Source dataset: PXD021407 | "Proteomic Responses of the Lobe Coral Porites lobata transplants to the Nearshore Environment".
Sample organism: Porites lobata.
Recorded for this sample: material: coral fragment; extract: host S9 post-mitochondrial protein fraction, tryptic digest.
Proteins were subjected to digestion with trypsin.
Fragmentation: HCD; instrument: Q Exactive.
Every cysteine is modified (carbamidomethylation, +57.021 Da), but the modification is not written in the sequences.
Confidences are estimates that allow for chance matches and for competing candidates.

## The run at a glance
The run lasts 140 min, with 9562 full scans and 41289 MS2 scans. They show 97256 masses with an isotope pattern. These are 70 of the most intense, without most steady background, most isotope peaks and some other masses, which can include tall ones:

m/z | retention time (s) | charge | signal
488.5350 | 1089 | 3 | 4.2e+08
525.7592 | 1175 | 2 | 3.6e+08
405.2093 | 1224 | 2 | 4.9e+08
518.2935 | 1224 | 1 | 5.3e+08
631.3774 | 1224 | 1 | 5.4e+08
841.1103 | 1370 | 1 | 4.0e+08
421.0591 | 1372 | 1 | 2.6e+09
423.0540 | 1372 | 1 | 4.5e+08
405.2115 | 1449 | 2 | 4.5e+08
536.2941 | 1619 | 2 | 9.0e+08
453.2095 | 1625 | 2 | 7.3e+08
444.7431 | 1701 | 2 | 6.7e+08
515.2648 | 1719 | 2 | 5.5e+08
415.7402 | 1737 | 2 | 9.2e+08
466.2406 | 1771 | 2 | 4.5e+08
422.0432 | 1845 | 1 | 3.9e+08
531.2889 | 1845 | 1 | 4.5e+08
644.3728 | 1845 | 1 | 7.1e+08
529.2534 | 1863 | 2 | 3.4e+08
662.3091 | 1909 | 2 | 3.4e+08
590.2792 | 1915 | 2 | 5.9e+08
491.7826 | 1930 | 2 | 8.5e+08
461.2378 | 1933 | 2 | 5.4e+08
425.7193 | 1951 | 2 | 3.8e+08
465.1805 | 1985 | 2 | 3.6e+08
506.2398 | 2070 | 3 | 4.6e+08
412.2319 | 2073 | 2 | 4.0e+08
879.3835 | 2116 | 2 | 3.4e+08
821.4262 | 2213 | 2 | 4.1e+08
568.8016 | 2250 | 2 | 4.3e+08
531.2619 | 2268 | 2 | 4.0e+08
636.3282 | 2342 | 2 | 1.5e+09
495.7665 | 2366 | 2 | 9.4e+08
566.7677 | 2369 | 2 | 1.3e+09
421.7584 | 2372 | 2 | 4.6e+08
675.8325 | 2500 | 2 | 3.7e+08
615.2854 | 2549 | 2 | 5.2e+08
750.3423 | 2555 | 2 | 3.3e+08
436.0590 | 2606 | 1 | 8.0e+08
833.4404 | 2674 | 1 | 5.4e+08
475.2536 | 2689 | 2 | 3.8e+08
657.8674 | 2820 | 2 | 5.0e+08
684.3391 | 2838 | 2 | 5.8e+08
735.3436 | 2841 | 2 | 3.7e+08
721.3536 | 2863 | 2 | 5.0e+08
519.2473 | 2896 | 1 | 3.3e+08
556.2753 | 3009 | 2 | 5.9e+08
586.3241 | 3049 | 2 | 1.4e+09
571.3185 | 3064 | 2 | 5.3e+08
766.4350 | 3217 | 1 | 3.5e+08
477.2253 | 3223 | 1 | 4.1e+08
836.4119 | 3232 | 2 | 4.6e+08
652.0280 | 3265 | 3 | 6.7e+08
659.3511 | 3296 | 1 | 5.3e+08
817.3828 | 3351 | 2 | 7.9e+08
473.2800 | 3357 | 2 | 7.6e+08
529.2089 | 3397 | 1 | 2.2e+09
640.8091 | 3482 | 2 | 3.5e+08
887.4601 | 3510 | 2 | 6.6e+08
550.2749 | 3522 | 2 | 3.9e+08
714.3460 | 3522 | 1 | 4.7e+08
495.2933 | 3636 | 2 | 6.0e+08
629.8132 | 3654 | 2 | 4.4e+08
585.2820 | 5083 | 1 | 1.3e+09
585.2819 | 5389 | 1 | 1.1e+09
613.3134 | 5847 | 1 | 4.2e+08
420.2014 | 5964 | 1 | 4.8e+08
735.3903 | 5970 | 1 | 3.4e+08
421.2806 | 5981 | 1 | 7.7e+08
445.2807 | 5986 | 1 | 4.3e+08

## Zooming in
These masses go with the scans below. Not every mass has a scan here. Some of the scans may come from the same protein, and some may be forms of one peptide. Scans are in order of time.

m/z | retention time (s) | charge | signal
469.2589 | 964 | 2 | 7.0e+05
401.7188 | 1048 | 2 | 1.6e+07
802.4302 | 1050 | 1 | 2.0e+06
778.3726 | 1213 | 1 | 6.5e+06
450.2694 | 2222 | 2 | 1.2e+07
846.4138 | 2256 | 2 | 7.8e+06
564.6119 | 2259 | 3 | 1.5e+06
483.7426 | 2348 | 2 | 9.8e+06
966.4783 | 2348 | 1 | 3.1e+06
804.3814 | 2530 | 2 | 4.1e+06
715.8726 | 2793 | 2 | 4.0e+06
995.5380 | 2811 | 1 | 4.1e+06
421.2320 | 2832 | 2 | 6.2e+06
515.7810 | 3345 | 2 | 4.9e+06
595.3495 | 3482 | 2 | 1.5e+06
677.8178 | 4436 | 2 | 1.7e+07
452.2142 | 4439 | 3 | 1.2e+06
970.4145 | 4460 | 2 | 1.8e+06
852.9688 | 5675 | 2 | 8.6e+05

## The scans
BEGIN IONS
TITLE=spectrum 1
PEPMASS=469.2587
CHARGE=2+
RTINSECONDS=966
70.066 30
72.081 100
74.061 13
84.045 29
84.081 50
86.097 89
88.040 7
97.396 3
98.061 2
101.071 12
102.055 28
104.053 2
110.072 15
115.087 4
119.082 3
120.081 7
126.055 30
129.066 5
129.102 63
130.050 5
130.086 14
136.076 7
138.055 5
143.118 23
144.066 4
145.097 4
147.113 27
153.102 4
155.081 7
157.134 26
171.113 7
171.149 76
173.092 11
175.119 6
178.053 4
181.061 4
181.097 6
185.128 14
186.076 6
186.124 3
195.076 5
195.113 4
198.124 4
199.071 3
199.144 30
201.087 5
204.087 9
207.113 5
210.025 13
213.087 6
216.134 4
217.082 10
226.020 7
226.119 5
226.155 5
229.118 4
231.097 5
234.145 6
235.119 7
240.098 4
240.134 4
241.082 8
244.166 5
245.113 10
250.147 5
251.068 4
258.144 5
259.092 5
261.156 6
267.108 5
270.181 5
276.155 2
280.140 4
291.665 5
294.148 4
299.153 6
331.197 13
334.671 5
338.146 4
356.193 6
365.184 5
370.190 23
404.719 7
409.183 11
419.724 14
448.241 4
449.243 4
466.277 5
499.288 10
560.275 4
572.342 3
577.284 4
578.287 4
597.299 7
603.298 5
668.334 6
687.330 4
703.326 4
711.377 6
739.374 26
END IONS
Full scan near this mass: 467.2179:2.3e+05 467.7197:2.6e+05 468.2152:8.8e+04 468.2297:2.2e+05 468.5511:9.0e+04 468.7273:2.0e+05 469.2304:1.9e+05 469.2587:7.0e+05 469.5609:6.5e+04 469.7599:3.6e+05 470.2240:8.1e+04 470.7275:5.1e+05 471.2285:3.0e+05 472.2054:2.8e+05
Peaks accounted for:
y1 +K 147.113
y2 +S 234.145
y3 +P 331.197
y5 +HE 597.299
y5++ 299.153
y6 +A 668.334
y6++ 334.671
y7 +A 739.374
y7++ 370.190
y8++ +V 419.724
b2 +VV 199.144
b3 +A 270.181
y1-H2O 129.102
y1-NH3 130.086
y2-H2O 216.134
a2 171.149
int(AAH) 280.140
int(AHE) 338.146
int(AAHE) 409.183
imm. P 70.066
imm. V 72.081
imm. E-H2O 84.045
imm. K-NH3 84.081
imm. E 102.055
imm. H 110.072
Proposed peptide: VVAAHEPSK (confidence 0.99)
Source protein: Uncharacterized protein (PLOB_00042022, A0ABN8PHA3)

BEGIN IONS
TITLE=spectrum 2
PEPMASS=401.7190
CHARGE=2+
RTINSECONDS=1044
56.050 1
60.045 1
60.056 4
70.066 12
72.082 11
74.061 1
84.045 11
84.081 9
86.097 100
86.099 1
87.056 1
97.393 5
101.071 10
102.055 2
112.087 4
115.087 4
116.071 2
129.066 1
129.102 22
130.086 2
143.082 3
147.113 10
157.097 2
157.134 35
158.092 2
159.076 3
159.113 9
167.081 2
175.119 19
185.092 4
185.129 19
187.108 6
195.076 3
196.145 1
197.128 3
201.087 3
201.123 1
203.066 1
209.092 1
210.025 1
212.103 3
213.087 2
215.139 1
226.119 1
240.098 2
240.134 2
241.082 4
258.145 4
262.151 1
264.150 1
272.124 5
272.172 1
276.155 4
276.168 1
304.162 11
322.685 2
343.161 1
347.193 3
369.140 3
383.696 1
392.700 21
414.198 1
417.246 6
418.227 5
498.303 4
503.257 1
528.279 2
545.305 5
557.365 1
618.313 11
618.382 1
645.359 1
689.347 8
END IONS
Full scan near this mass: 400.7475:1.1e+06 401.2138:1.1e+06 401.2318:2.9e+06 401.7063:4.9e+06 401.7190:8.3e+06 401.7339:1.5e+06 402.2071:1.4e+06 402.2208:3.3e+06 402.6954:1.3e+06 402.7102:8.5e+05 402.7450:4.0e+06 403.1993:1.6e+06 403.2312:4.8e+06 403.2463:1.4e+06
Peaks accounted for:
y1 +K 147.113
y2 +E 276.155
y3 +A 347.193
y4 +A 418.227
y6 +AE 618.313
y7 +A 689.347
b2 +LA 185.129
y1-H2O 129.102
y1-NH3 130.086
y2-H2O 258.145
a2 157.134
int(AA-CO) 115.087
int(AA) 143.082
int(AE) 201.087
int(AAE) 272.124
int(AAEA) 343.161
imm. E-H2O 84.045
imm. K-NH3 84.081
imm. L/I 86.097
imm. E 102.055
Proposed peptide: LAAEAAEK (confidence 0.90)
Source protein: HIT domain-containing protein (PLOB_00042300, A0ABN8PFZ8)

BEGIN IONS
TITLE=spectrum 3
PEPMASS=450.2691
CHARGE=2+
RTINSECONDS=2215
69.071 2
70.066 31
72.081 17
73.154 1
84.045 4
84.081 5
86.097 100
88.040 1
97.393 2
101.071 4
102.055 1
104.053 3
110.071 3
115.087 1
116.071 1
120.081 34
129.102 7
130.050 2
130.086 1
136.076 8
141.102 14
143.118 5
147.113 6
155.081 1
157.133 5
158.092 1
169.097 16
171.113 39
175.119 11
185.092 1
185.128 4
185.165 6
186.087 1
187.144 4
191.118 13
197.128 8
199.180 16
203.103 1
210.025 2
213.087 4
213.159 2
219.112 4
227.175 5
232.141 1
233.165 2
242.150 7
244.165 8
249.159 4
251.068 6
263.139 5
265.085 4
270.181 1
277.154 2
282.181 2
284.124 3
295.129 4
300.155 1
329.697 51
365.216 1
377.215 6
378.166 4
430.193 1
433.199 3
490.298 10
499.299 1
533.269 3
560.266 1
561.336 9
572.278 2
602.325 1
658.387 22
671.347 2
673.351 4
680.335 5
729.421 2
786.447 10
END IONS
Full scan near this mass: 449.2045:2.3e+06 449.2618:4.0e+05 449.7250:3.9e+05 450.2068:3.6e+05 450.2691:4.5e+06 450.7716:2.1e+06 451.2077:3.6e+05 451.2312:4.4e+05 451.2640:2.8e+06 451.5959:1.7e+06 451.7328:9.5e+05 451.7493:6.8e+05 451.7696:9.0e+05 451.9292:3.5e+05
Peaks accounted for:
y1 +R 175.119
y3 +TT 377.215
y4 +L 490.298
y5 +A 561.336
y6 +P 658.387
y6++ 329.697
y7 +A 729.421
y7++ 365.216
y8 +G 786.447
b2 +IG 171.113
b3 +A 242.150
y1-NH3 158.092
a2 143.118
int(AP-CO) 141.102
int(AL-CO) 157.133
int(AP) 169.097
int(TT-H2O) 185.092
int(AL) 185.128
int(TT) 203.103
int(PAL) 282.181
imm. P 70.066
imm. L/I 86.097
Proposed peptide: IGAPALTTR (confidence 0.99)
Source protein: Serine hydroxymethyltransferase (PLOB_00004767, A0ABN8N752)

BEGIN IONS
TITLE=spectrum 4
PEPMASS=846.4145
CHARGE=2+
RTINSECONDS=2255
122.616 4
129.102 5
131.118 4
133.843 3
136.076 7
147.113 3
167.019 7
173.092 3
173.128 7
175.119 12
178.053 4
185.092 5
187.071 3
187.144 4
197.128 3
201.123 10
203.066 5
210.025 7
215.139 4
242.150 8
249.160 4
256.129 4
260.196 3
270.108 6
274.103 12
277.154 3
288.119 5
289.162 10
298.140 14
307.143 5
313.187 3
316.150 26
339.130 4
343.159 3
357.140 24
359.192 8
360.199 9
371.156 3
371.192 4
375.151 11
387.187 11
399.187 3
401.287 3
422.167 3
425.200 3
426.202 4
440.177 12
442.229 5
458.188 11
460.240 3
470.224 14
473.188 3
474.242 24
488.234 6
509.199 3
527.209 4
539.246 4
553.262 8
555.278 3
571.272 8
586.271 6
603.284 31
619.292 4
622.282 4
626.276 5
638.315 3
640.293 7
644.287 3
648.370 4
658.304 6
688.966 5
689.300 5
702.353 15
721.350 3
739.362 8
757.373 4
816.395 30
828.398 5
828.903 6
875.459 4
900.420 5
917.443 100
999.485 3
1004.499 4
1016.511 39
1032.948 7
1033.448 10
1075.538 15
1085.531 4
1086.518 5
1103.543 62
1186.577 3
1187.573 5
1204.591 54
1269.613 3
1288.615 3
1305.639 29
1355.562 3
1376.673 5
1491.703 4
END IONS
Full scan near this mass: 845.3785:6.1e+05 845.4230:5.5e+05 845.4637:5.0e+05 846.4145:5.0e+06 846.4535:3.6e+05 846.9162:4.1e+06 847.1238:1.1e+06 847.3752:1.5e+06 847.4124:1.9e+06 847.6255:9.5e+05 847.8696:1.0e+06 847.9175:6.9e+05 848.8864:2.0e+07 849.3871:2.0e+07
Peaks accounted for:
y1 +R 175.119
y2 +N 289.162
y3 +A 360.199
y4 +N 474.242
y5 +E 603.284
y6 +V 702.353
y7 +N 816.395
y8 +T 917.443
y9 +V 1016.511
y10 +S 1103.543
y11 +T 1204.591
y12 +T 1305.639
y13 +A 1376.673
y14 +D 1491.703
b2 +IS 201.123
b3 +D 316.150
b4 +A 387.187
b5 +T 488.234
y8-NH3 900.420
y9-NH3 999.485
y10-H2O 1085.531
y10-NH3 1086.518
y11-H2O 1186.577
y11-NH3 1187.573
y12-NH3 1288.615
b3-H2O 298.140
b5-H2O 470.224
b6-H2O 571.272
b7-H2O 658.304
b8-H2O 757.373
a2 173.128
a4 359.192
a5 460.240
int(AT) 173.092
int(DA) 187.071
int(SD) 203.066
int(DAT-H2O) 270.108
int(SDA) 274.103
int(DAT) 288.119
int(NVE) 343.159
int(SDAT) 375.151
Proposed peptide: ISDATTSVTNVENANR (confidence 0.99)
Source protein: Band 7 domain-containing protein (PLOB_00018649, A0ABN8NMU4)

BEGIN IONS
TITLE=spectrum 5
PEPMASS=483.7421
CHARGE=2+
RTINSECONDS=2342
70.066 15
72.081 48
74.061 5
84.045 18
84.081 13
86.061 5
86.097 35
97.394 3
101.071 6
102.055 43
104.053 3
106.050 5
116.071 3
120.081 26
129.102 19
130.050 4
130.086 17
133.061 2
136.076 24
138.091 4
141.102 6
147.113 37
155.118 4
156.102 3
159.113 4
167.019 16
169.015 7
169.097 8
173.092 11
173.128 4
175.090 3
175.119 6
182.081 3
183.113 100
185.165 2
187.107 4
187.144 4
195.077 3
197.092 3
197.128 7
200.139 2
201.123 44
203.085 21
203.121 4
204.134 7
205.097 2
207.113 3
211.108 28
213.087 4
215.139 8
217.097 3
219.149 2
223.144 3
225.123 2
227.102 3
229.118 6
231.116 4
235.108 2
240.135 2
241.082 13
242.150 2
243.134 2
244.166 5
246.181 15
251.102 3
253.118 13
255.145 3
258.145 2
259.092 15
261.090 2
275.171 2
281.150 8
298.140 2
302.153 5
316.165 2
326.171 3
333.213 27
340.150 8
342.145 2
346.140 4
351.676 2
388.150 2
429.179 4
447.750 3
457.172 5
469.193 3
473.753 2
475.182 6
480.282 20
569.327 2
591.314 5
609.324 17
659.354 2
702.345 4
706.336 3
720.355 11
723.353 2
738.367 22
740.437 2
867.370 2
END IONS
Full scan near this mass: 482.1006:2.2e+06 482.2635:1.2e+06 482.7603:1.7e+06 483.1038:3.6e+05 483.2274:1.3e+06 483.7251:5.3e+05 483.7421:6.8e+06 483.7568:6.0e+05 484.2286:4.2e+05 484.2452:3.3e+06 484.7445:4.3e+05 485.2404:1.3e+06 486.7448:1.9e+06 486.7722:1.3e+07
Peaks accounted for:
y1 +K 147.113
y2 +V 246.181
y3 +S 333.213
y4 +F 480.282
y5 +E 609.324
y6 +E 738.367
b2 +EV 229.118
y1-H2O 129.102
y1-NH3 130.086
y5-H2O 591.314
y6-H2O 720.355
b2-H2O 211.108
b3-H2O 340.150
b4-H2O 469.193
a1 102.055
a2 201.123
imm. V 72.081
imm. E-H2O 84.045
imm. K-NH3 84.081
imm. F 120.081
Proposed peptide: EVEEFSVK (confidence 0.99)
Source protein: Serine hydroxymethyltransferase (PLOB_00004767, A0ABN8N752)

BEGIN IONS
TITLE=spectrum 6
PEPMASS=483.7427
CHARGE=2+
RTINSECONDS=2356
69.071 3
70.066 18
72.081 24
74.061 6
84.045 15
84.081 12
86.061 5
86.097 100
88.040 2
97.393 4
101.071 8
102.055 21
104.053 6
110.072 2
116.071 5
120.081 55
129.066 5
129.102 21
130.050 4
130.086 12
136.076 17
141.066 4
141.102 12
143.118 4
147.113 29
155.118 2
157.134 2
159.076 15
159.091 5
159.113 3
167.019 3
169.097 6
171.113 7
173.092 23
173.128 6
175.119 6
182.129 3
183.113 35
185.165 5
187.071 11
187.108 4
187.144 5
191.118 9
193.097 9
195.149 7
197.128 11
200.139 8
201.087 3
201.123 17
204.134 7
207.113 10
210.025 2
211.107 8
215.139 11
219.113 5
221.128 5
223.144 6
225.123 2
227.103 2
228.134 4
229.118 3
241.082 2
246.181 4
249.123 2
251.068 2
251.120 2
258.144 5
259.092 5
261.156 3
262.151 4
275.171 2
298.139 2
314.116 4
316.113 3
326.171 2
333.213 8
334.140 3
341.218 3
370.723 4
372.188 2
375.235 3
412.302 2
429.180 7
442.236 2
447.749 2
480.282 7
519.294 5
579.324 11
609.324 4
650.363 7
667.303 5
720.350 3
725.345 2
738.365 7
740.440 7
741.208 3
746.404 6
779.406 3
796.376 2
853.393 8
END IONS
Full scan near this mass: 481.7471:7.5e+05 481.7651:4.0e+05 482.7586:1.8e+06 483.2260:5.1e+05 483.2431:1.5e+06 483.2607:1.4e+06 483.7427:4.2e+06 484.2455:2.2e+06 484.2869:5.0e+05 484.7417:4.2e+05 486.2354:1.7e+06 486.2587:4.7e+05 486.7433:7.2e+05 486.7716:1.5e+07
Same precursor as scan 5 and at about the same time. Recurring here: scan 5's b2, y1, y2, y3, y4, y5 and y6.
Peaks accounted for:
y1 +K 147.113
y2 +V 246.181
y3 +S 333.213
y4 +F 480.282
y5 +E 609.324
y6 +E 738.365
b2 +EV 229.118
y1-H2O 129.102
y1-NH3 130.086
y6-H2O 720.350
b2-H2O 211.107
a1 102.055
a2 201.123
imm. V 72.081
imm. E-H2O 84.045
imm. K-NH3 84.081
imm. F 120.081
Proposed peptide: EVEEFSVK (confidence 0.99)
Source protein: Serine hydroxymethyltransferase (PLOB_00004767, A0ABN8N752)

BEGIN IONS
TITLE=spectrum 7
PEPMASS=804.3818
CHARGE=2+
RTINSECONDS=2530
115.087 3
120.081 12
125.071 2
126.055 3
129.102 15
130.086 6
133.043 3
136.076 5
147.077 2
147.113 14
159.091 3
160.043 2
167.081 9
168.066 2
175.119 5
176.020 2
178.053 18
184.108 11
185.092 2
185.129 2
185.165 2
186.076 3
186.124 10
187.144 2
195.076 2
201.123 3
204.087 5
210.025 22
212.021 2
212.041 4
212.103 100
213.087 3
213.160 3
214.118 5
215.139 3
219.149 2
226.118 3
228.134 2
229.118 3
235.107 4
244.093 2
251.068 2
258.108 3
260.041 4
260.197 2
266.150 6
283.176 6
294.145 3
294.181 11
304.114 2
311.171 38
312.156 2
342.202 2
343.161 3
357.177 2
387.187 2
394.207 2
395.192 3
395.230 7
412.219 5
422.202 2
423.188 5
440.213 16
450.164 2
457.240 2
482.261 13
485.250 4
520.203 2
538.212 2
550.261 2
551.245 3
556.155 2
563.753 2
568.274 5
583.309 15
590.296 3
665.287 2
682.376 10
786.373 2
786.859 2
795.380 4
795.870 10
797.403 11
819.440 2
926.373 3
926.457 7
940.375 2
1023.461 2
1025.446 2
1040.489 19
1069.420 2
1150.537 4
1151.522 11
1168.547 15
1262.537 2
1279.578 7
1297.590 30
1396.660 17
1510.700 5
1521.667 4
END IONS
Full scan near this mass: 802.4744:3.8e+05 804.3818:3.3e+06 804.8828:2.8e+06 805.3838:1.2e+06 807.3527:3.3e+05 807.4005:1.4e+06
Peaks accounted for:
y1 +K 147.113
y2 +F 294.181
y3 +T 395.230
y4 +S 482.261
y5 +T 583.309
y6 +V 682.376
y7 +D 797.403
y9 +NE 1040.489
y10 +Q 1168.547
y11 +E 1297.590
y12 +V 1396.660
y13 +N 1510.700
b2 +PN 212.103
b3 +V 311.171
b4 +E 440.213
b5 +Q 568.274
b9 1025.446
y1-H2O 129.102
y1-NH3 130.086
y9-NH3 1023.461
y10-H2O 1150.537
y10-NH3 1151.522
y11-H2O 1279.578
b2-NH3 195.076
b3-NH3 294.145
b4-H2O 422.202
b4-NH3 423.188
b5-H2O 550.261
b5-NH3 551.245
b6-NH3 665.287
a2 184.108
a3 283.176
a4 412.219
precursor-H2O++ 795.380
precursor-NH3++ 795.870
int(NV-CO) 186.124
int(VT) 201.123
int(NV) 214.118
int(VE) 229.118
int(NE) 244.093
int(EQ) 258.108
int(NVE) 343.161
int(VEQ) 357.177
imm. F 120.081
Proposed peptide: PNVEQNEDVTSTFK (confidence 0.99)
Source protein: Uncharacterized protein (PLOB_00032904, A0ABN8P038)

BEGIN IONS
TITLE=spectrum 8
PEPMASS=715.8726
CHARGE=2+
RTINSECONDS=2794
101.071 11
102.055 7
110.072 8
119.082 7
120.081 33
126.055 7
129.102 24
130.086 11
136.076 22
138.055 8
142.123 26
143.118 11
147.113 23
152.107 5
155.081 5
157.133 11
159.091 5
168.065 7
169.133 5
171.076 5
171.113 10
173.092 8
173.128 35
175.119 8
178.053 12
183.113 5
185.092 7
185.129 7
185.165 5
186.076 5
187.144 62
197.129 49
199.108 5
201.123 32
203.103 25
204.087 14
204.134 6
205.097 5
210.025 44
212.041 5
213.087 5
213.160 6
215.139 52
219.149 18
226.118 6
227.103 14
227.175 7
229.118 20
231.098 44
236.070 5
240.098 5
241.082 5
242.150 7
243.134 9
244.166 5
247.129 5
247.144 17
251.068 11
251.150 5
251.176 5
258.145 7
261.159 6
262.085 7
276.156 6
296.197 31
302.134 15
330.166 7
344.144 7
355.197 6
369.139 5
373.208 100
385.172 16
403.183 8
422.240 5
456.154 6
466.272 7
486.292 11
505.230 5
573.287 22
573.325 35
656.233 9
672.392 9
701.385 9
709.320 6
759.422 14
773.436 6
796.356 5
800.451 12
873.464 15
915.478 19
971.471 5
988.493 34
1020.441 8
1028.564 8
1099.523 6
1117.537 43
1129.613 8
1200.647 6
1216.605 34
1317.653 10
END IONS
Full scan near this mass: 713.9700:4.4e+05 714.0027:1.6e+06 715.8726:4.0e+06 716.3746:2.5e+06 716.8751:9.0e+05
Peaks accounted for:
y1 +K 147.113
y2 +E 276.156
y3 +P 373.208
y4 +L 486.292
y5 +S 573.325
y6 +V 672.392
y7 +S 759.422
y8 +N 873.464
y9 +D 988.493
y10 +E 1117.537
y11 +V 1216.605
y12 +T 1317.653
b2 +IT 215.139
y1-H2O 129.102
y1-NH3 130.086
y2-H2O 258.145
y3-H2O 355.197
y9-NH3 971.471
y10-H2O 1099.523
b2-H2O 197.129
b3-H2O 296.197
a2 187.144
int(TVE) 330.166
int(VED) 344.144
imm. E 102.055
Proposed peptide: ITVEDNSVSLPEK (confidence 0.99)
Source protein: Uncharacterized protein (PLOB_00032904, A0ABN8P038)

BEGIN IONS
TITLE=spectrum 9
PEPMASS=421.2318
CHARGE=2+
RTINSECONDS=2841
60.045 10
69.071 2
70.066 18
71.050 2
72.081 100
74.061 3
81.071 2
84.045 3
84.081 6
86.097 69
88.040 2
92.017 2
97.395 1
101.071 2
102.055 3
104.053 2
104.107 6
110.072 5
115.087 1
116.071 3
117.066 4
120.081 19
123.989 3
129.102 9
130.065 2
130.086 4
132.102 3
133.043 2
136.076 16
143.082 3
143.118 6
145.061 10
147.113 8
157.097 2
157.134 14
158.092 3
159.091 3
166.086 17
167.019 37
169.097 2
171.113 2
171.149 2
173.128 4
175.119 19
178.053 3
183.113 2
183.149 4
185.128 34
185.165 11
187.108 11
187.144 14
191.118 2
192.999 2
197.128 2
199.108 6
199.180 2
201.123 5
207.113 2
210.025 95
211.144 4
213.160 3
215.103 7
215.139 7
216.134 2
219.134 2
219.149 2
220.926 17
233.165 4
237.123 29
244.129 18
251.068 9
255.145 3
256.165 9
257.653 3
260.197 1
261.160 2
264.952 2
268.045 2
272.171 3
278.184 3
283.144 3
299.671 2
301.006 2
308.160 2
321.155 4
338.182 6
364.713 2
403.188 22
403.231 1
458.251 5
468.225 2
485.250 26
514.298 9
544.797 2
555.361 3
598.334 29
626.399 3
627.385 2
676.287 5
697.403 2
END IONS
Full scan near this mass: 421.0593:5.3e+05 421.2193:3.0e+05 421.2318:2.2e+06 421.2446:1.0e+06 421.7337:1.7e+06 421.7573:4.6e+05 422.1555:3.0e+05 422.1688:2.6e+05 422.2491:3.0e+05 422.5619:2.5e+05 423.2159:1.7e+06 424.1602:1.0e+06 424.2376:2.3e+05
Peaks accounted for:
y1 +R 175.119
y2 +Y 338.182
y3 +F 485.250
y4 +I 598.334
y4++ 299.671
y5 +V 697.403
b2 +SG 145.061
b3 +V 244.129
y1-NH3 158.092
y2-NH3 321.155
y3-NH3 468.225
a1 60.045
a2 117.066
a3 216.134
imm. V 72.081
imm. L/I 86.097
imm. F 120.081
imm. Y 136.076
Proposed peptide: SGVIFYR (confidence 0.98)
Source protein: Serine hydroxymethyltransferase (PLOB_00004767, A0ABN8N752)

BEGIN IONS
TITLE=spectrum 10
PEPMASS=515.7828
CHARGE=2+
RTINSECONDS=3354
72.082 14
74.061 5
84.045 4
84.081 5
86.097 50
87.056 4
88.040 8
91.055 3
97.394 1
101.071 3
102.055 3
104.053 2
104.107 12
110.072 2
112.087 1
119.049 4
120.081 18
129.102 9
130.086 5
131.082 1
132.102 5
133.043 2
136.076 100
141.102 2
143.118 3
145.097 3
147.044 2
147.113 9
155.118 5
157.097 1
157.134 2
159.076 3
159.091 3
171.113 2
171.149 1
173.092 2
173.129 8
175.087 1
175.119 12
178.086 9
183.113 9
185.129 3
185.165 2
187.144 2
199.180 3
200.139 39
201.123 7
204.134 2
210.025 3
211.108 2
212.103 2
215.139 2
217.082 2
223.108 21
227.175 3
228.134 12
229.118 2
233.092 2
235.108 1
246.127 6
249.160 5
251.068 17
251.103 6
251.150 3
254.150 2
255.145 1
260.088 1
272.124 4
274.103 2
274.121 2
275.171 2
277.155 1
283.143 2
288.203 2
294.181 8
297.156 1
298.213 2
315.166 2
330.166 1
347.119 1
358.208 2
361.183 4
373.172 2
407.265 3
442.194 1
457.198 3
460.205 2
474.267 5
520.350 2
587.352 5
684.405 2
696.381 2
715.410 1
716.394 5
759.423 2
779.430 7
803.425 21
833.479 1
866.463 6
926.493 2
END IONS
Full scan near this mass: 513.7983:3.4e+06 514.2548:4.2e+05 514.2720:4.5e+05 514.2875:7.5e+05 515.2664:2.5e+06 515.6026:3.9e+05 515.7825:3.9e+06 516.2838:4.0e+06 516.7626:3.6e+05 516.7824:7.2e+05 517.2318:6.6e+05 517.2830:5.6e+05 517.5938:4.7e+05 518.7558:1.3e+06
Peaks accounted for:
y1 +R 175.119
y3 +AD 361.183
y4 +L 474.267
y5 +I 587.352
y5++ 294.181
y6 +E 716.394
y7 +S 803.425
b2 +NL 228.134
b3 +S 315.166
b2-NH3 211.108
b3-H2O 297.156
a1 87.056
a2 200.139
int(ILA) 298.213
int(LSE) 330.166
imm. E-H2O 84.045
imm. L/I 86.097
imm. D 88.040
imm. E 102.055
imm. R-NH3 112.087
Proposed peptide: NLSEILADR (confidence 0.75) / other (confidence 0.25)
Source protein: Band 7 domain-containing protein (PLOB_00018649, A0ABN8NMU4), if the peptide is right

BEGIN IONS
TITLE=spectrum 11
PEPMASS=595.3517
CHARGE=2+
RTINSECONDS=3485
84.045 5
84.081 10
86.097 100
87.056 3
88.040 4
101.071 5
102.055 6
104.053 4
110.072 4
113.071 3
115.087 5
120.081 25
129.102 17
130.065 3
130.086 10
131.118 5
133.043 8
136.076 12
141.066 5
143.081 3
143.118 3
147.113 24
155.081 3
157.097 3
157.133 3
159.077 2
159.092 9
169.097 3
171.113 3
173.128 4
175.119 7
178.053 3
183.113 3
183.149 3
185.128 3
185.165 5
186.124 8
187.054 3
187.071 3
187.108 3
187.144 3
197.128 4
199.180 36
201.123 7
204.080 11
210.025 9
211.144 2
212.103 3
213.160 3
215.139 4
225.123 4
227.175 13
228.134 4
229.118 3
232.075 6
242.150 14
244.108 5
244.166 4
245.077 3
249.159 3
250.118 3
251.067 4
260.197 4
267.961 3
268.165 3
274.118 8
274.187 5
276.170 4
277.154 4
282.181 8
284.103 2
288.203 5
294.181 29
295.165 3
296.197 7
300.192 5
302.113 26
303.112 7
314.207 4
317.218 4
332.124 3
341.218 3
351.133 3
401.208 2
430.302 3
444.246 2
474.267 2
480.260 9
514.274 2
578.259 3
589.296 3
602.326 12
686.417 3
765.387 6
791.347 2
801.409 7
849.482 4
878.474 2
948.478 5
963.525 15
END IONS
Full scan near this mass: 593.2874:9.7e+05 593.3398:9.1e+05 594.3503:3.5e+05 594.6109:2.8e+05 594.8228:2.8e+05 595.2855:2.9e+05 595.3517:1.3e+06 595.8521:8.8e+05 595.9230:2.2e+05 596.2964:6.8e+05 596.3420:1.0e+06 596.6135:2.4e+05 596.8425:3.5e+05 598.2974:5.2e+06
Peaks accounted for:
y1 +K 147.113
y2 +L 260.197
y3 +G 317.218
y4 +L 430.302
y6 +QQ 686.417
y7 +Y 849.482
y8 +N 963.525
b2 +LI 227.175
b3 +N 341.218
y1-H2O 129.102
y1-NH3 130.086
y3-NH3 300.192
a2 199.180
imm. Q-NH3 84.045
imm. K-NH3 84.081
imm. L/I 86.097
imm. N 87.056
imm. Q 101.071
imm. Y 136.076
Proposed peptide: LINYQQLGLK (confidence 0.99)
Source protein: Uncharacterized protein (PLOB_00042022, A0ABN8PHA3)
Probably co-isolated: LSLLYPATTGR, charge 2, m/z 596.34; its peaks: y1 175.119, b2 201.123, b3 314.207, y6 602.326, y7 765.387, y8 878.474

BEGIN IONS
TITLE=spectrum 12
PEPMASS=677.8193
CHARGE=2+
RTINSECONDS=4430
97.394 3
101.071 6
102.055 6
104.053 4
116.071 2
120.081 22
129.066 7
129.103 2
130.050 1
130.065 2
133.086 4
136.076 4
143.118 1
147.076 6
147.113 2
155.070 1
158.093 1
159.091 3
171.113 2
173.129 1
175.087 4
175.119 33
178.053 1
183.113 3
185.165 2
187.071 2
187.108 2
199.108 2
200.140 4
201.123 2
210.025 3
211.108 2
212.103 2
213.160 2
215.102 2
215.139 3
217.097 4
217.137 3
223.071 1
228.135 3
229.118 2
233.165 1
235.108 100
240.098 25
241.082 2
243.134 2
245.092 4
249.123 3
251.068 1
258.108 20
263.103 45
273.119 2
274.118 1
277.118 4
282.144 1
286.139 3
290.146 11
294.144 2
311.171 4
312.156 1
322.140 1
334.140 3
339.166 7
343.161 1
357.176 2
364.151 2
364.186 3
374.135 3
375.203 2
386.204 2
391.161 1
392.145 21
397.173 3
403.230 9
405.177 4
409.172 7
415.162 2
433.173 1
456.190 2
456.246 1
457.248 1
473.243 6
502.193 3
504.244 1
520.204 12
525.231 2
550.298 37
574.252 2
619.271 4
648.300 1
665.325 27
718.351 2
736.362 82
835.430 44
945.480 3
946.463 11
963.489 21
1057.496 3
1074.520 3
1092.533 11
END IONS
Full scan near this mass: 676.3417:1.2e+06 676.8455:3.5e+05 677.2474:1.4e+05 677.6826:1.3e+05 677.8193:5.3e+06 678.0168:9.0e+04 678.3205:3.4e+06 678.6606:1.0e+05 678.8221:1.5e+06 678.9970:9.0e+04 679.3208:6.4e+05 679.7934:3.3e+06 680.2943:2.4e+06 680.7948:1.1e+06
Peaks accounted for:
y1 +R 175.119
y2 +D 290.146
y3 +I 403.230
y4 +F 550.298
y5 +D 665.325
y6 +A 736.362
y7 +V 835.430
y8 +Q 963.489
y9 +E 1092.533
b2 +DF 263.103
b3 +E 392.145
b4 +Q 520.204
b5 +V 619.271
y1-NH3 158.093
y2-NH3 273.119
y3-NH3 386.204
y5-NH3 648.300
y6-H2O 718.351
y8-H2O 945.480
y8-NH3 946.463
y8-H2O++ 473.243
y9-H2O 1074.520
b2-H2O 245.092
b3-H2O 374.135
b4-H2O 502.193
a2 235.108
a3 364.151
int(VA-CO) 143.118
int(VA) 171.113
int(AD) 187.071
int(QV-CO) 200.140
int(ID-CO) 201.123
int(QV) 228.135
int(ID) 229.118
int(EQ-H2O) 240.098
int(FE-CO) 249.123
int(EQ) 258.108
int(FE) 277.118
int(VAD) 286.139
int(ADF) 334.140
int(EQV-H2O) 339.166
int(EQV) 357.176
int(FEQ) 405.177
int(FEQV) 504.244
imm. Q 101.071
imm. E 102.055
imm. F 120.081
Proposed peptide: DFEQVADFIDR (confidence 0.99)
Source protein: Serine hydroxymethyltransferase (PLOB_00004767, A0ABN8N752)

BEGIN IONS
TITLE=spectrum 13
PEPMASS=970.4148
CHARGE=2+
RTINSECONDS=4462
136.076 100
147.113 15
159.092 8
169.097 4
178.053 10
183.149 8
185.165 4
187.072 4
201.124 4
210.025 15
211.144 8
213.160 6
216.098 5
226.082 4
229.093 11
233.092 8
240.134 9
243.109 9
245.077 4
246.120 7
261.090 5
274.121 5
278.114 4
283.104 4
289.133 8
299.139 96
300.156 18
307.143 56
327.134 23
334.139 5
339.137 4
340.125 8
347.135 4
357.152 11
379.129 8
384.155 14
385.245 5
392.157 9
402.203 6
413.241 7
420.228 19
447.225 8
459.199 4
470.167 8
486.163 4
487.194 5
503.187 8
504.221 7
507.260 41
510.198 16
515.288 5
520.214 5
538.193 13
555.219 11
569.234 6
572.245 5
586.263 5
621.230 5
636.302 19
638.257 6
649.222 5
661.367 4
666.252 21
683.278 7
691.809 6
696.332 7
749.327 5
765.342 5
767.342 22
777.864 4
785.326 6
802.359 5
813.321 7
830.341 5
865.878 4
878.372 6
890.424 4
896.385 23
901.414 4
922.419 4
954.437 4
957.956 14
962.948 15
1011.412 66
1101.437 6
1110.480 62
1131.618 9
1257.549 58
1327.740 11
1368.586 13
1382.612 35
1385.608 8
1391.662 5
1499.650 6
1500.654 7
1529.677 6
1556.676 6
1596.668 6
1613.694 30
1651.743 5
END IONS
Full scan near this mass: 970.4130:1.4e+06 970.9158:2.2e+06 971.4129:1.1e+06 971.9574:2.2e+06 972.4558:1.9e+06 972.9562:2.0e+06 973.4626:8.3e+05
Peaks accounted for:
y1 +K 147.113
y2 +C 307.143
y3 +L 420.228
y4 +S 507.260
y5 +E 636.302
y6 +M 767.342
y7 +E 896.385
y8 +D 1011.412
y9 +V 1110.480
y10 +F 1257.549
y11 +Q 1385.608
y12 +N 1499.650
y13 +G 1556.676
y14 +G 1613.694
b2 +YY 327.134
b3 +G 384.155
b5 +GN 555.219
b6 +Q 683.278
b7 +F 830.341
y2-H2O 289.133
y6-H2O 749.327
y7-H2O 878.372
y11-NH3 1368.586
y14-NH3 1596.668
b5-NH3 538.193
b6-NH3 666.252
b7-NH3 813.321
a2 299.139
int(SL) 201.124
int(GGN) 229.093
int(NQ) 243.109
int(DE) 245.077
int(EM) 261.090
int(LC) 274.121
int(YGG) 278.114
int(GGNQ) 357.152
int(YGGN) 392.157
imm. Y 136.076
y12 isotope 1500.654
Proposed peptide: YYGGNQFVDEMESLCK (confidence 0.99)
Source protein: Serine hydroxymethyltransferase (PLOB_00004767, A0ABN8N752)

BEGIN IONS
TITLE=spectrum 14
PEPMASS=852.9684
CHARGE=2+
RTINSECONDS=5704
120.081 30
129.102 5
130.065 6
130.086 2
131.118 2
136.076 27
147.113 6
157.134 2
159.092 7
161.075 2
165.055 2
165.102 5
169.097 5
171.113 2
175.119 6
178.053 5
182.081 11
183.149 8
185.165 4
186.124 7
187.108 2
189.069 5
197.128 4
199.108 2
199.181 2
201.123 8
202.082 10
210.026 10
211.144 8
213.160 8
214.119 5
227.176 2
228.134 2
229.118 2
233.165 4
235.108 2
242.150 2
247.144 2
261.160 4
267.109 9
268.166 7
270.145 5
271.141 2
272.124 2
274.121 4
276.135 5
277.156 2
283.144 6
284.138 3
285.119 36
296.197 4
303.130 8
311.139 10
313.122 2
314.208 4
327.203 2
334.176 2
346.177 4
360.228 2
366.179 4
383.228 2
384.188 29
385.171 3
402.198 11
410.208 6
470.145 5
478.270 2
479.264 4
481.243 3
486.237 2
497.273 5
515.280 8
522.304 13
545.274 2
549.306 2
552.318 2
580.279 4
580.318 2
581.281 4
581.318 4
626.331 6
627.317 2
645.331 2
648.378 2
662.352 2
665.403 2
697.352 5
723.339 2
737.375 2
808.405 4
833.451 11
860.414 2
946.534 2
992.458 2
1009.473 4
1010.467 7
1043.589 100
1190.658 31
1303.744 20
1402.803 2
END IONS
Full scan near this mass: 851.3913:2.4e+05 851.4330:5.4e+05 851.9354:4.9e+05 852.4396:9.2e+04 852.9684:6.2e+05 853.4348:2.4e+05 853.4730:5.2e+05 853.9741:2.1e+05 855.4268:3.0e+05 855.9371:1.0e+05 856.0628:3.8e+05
Peaks accounted for:
y1 +R 175.119
y4 +FLS 522.304
y7 +PVD 833.451
y8 +L 946.534
y9 +P 1043.589
y10 +F 1190.658
y11 +L 1303.744
y12 +V 1402.803
b2 +NS 202.082
b3 +T 303.130
b4 +V 402.198
b5 +L 515.280
b6 +F 662.352
b3-H2O 285.119
b4-H2O 384.188
b4-NH3 385.171
b5-H2O 497.273
int(PL-CO) 183.149
int(VL-CO) 185.165
int(PV) 197.128
int(TV) 201.123
int(PL) 211.144
int(VL) 213.160
int(LF-CO) 233.165
int(LF) 261.160
int(TVL-H2O) 296.197
int(TVL) 314.208
int(VLF) 360.228
imm. F 120.081
Proposed peptide: NSTVLFPLPVDFLSR (confidence 0.99)
Source protein: Band 7 domain-containing protein (PLOB_00018649, A0ABN8NMU4)

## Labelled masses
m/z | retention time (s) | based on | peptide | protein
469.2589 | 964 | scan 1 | VVAAHEPSK | Uncharacterized protein (A0ABN8PHA3)
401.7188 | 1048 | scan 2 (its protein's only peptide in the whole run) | LAAEAAEK | HIT domain-containing protein (A0ABN8PFZ8) (rests on one peptide)
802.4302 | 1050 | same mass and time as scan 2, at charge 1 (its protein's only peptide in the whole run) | LAAEAAEK | HIT domain-containing protein (A0ABN8PFZ8) (rests on one peptide)
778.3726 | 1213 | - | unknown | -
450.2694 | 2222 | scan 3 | IGAPALTTR | Serine hydroxymethyltransferase (A0ABN8N752)
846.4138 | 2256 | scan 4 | ISDATTSVTNVENANR | Band 7 domain-containing protein (A0ABN8NMU4)
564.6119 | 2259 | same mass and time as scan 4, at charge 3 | ISDATTSVTNVENANR | Band 7 domain-containing protein (A0ABN8NMU4)
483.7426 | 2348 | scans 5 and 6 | EVEEFSVK | Serine hydroxymethyltransferase (A0ABN8N752)
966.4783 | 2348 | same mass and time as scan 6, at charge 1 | EVEEFSVK | Serine hydroxymethyltransferase (A0ABN8N752)
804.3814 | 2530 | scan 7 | PNVEQNEDVTSTFK | Uncharacterized protein (A0ABN8P038)
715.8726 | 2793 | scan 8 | ITVEDNSVSLPEK | Uncharacterized protein (A0ABN8P038)
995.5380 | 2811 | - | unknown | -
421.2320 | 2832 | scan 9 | SGVIFYR | Serine hydroxymethyltransferase (A0ABN8N752)
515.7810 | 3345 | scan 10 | NLSEILADR (uncertain) | Band 7 domain-containing protein (A0ABN8NMU4), if the peptide is right
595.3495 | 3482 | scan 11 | LINYQQLGLK | Uncharacterized protein (A0ABN8PHA3)
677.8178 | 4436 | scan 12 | DFEQVADFIDR | Serine hydroxymethyltransferase (A0ABN8N752)
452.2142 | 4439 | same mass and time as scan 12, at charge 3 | DFEQVADFIDR | Serine hydroxymethyltransferase (A0ABN8N752)
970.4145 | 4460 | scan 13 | YYGGNQFVDEMESLCK | Serine hydroxymethyltransferase (A0ABN8N752)
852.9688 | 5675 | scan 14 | NSTVLFPLPVDFLSR | Band 7 domain-containing protein (A0ABN8NMU4)

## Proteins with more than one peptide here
- Scans 1 and 11: 2 peptides of Uncharacterized protein (PLOB_00042022, A0ABN8PHA3). These scans cover residues 118-127 and 217-225 of its 475 residues.
- Scans 3, 5, 6, 9, 12 and 13: 5 peptides of Serine hydroxymethyltransferase (PLOB_00004767, A0ABN8N752). These scans cover residues 73-88, 255-261, 393-401, 407-417 and 455-462 of its 471 residues.
- Scans 4 and 14: 2 peptides of Band 7 domain-containing protein (PLOB_00018649, A0ABN8NMU4). These scans cover residues 359-374 and 498-512 of its 519 residues. Scan 10 may belong here too.
- Scans 7 and 8: 2 peptides of Uncharacterized protein (PLOB_00032904, A0ABN8P038). These scans cover residues 217-230 and 368-380 of its 522 residues.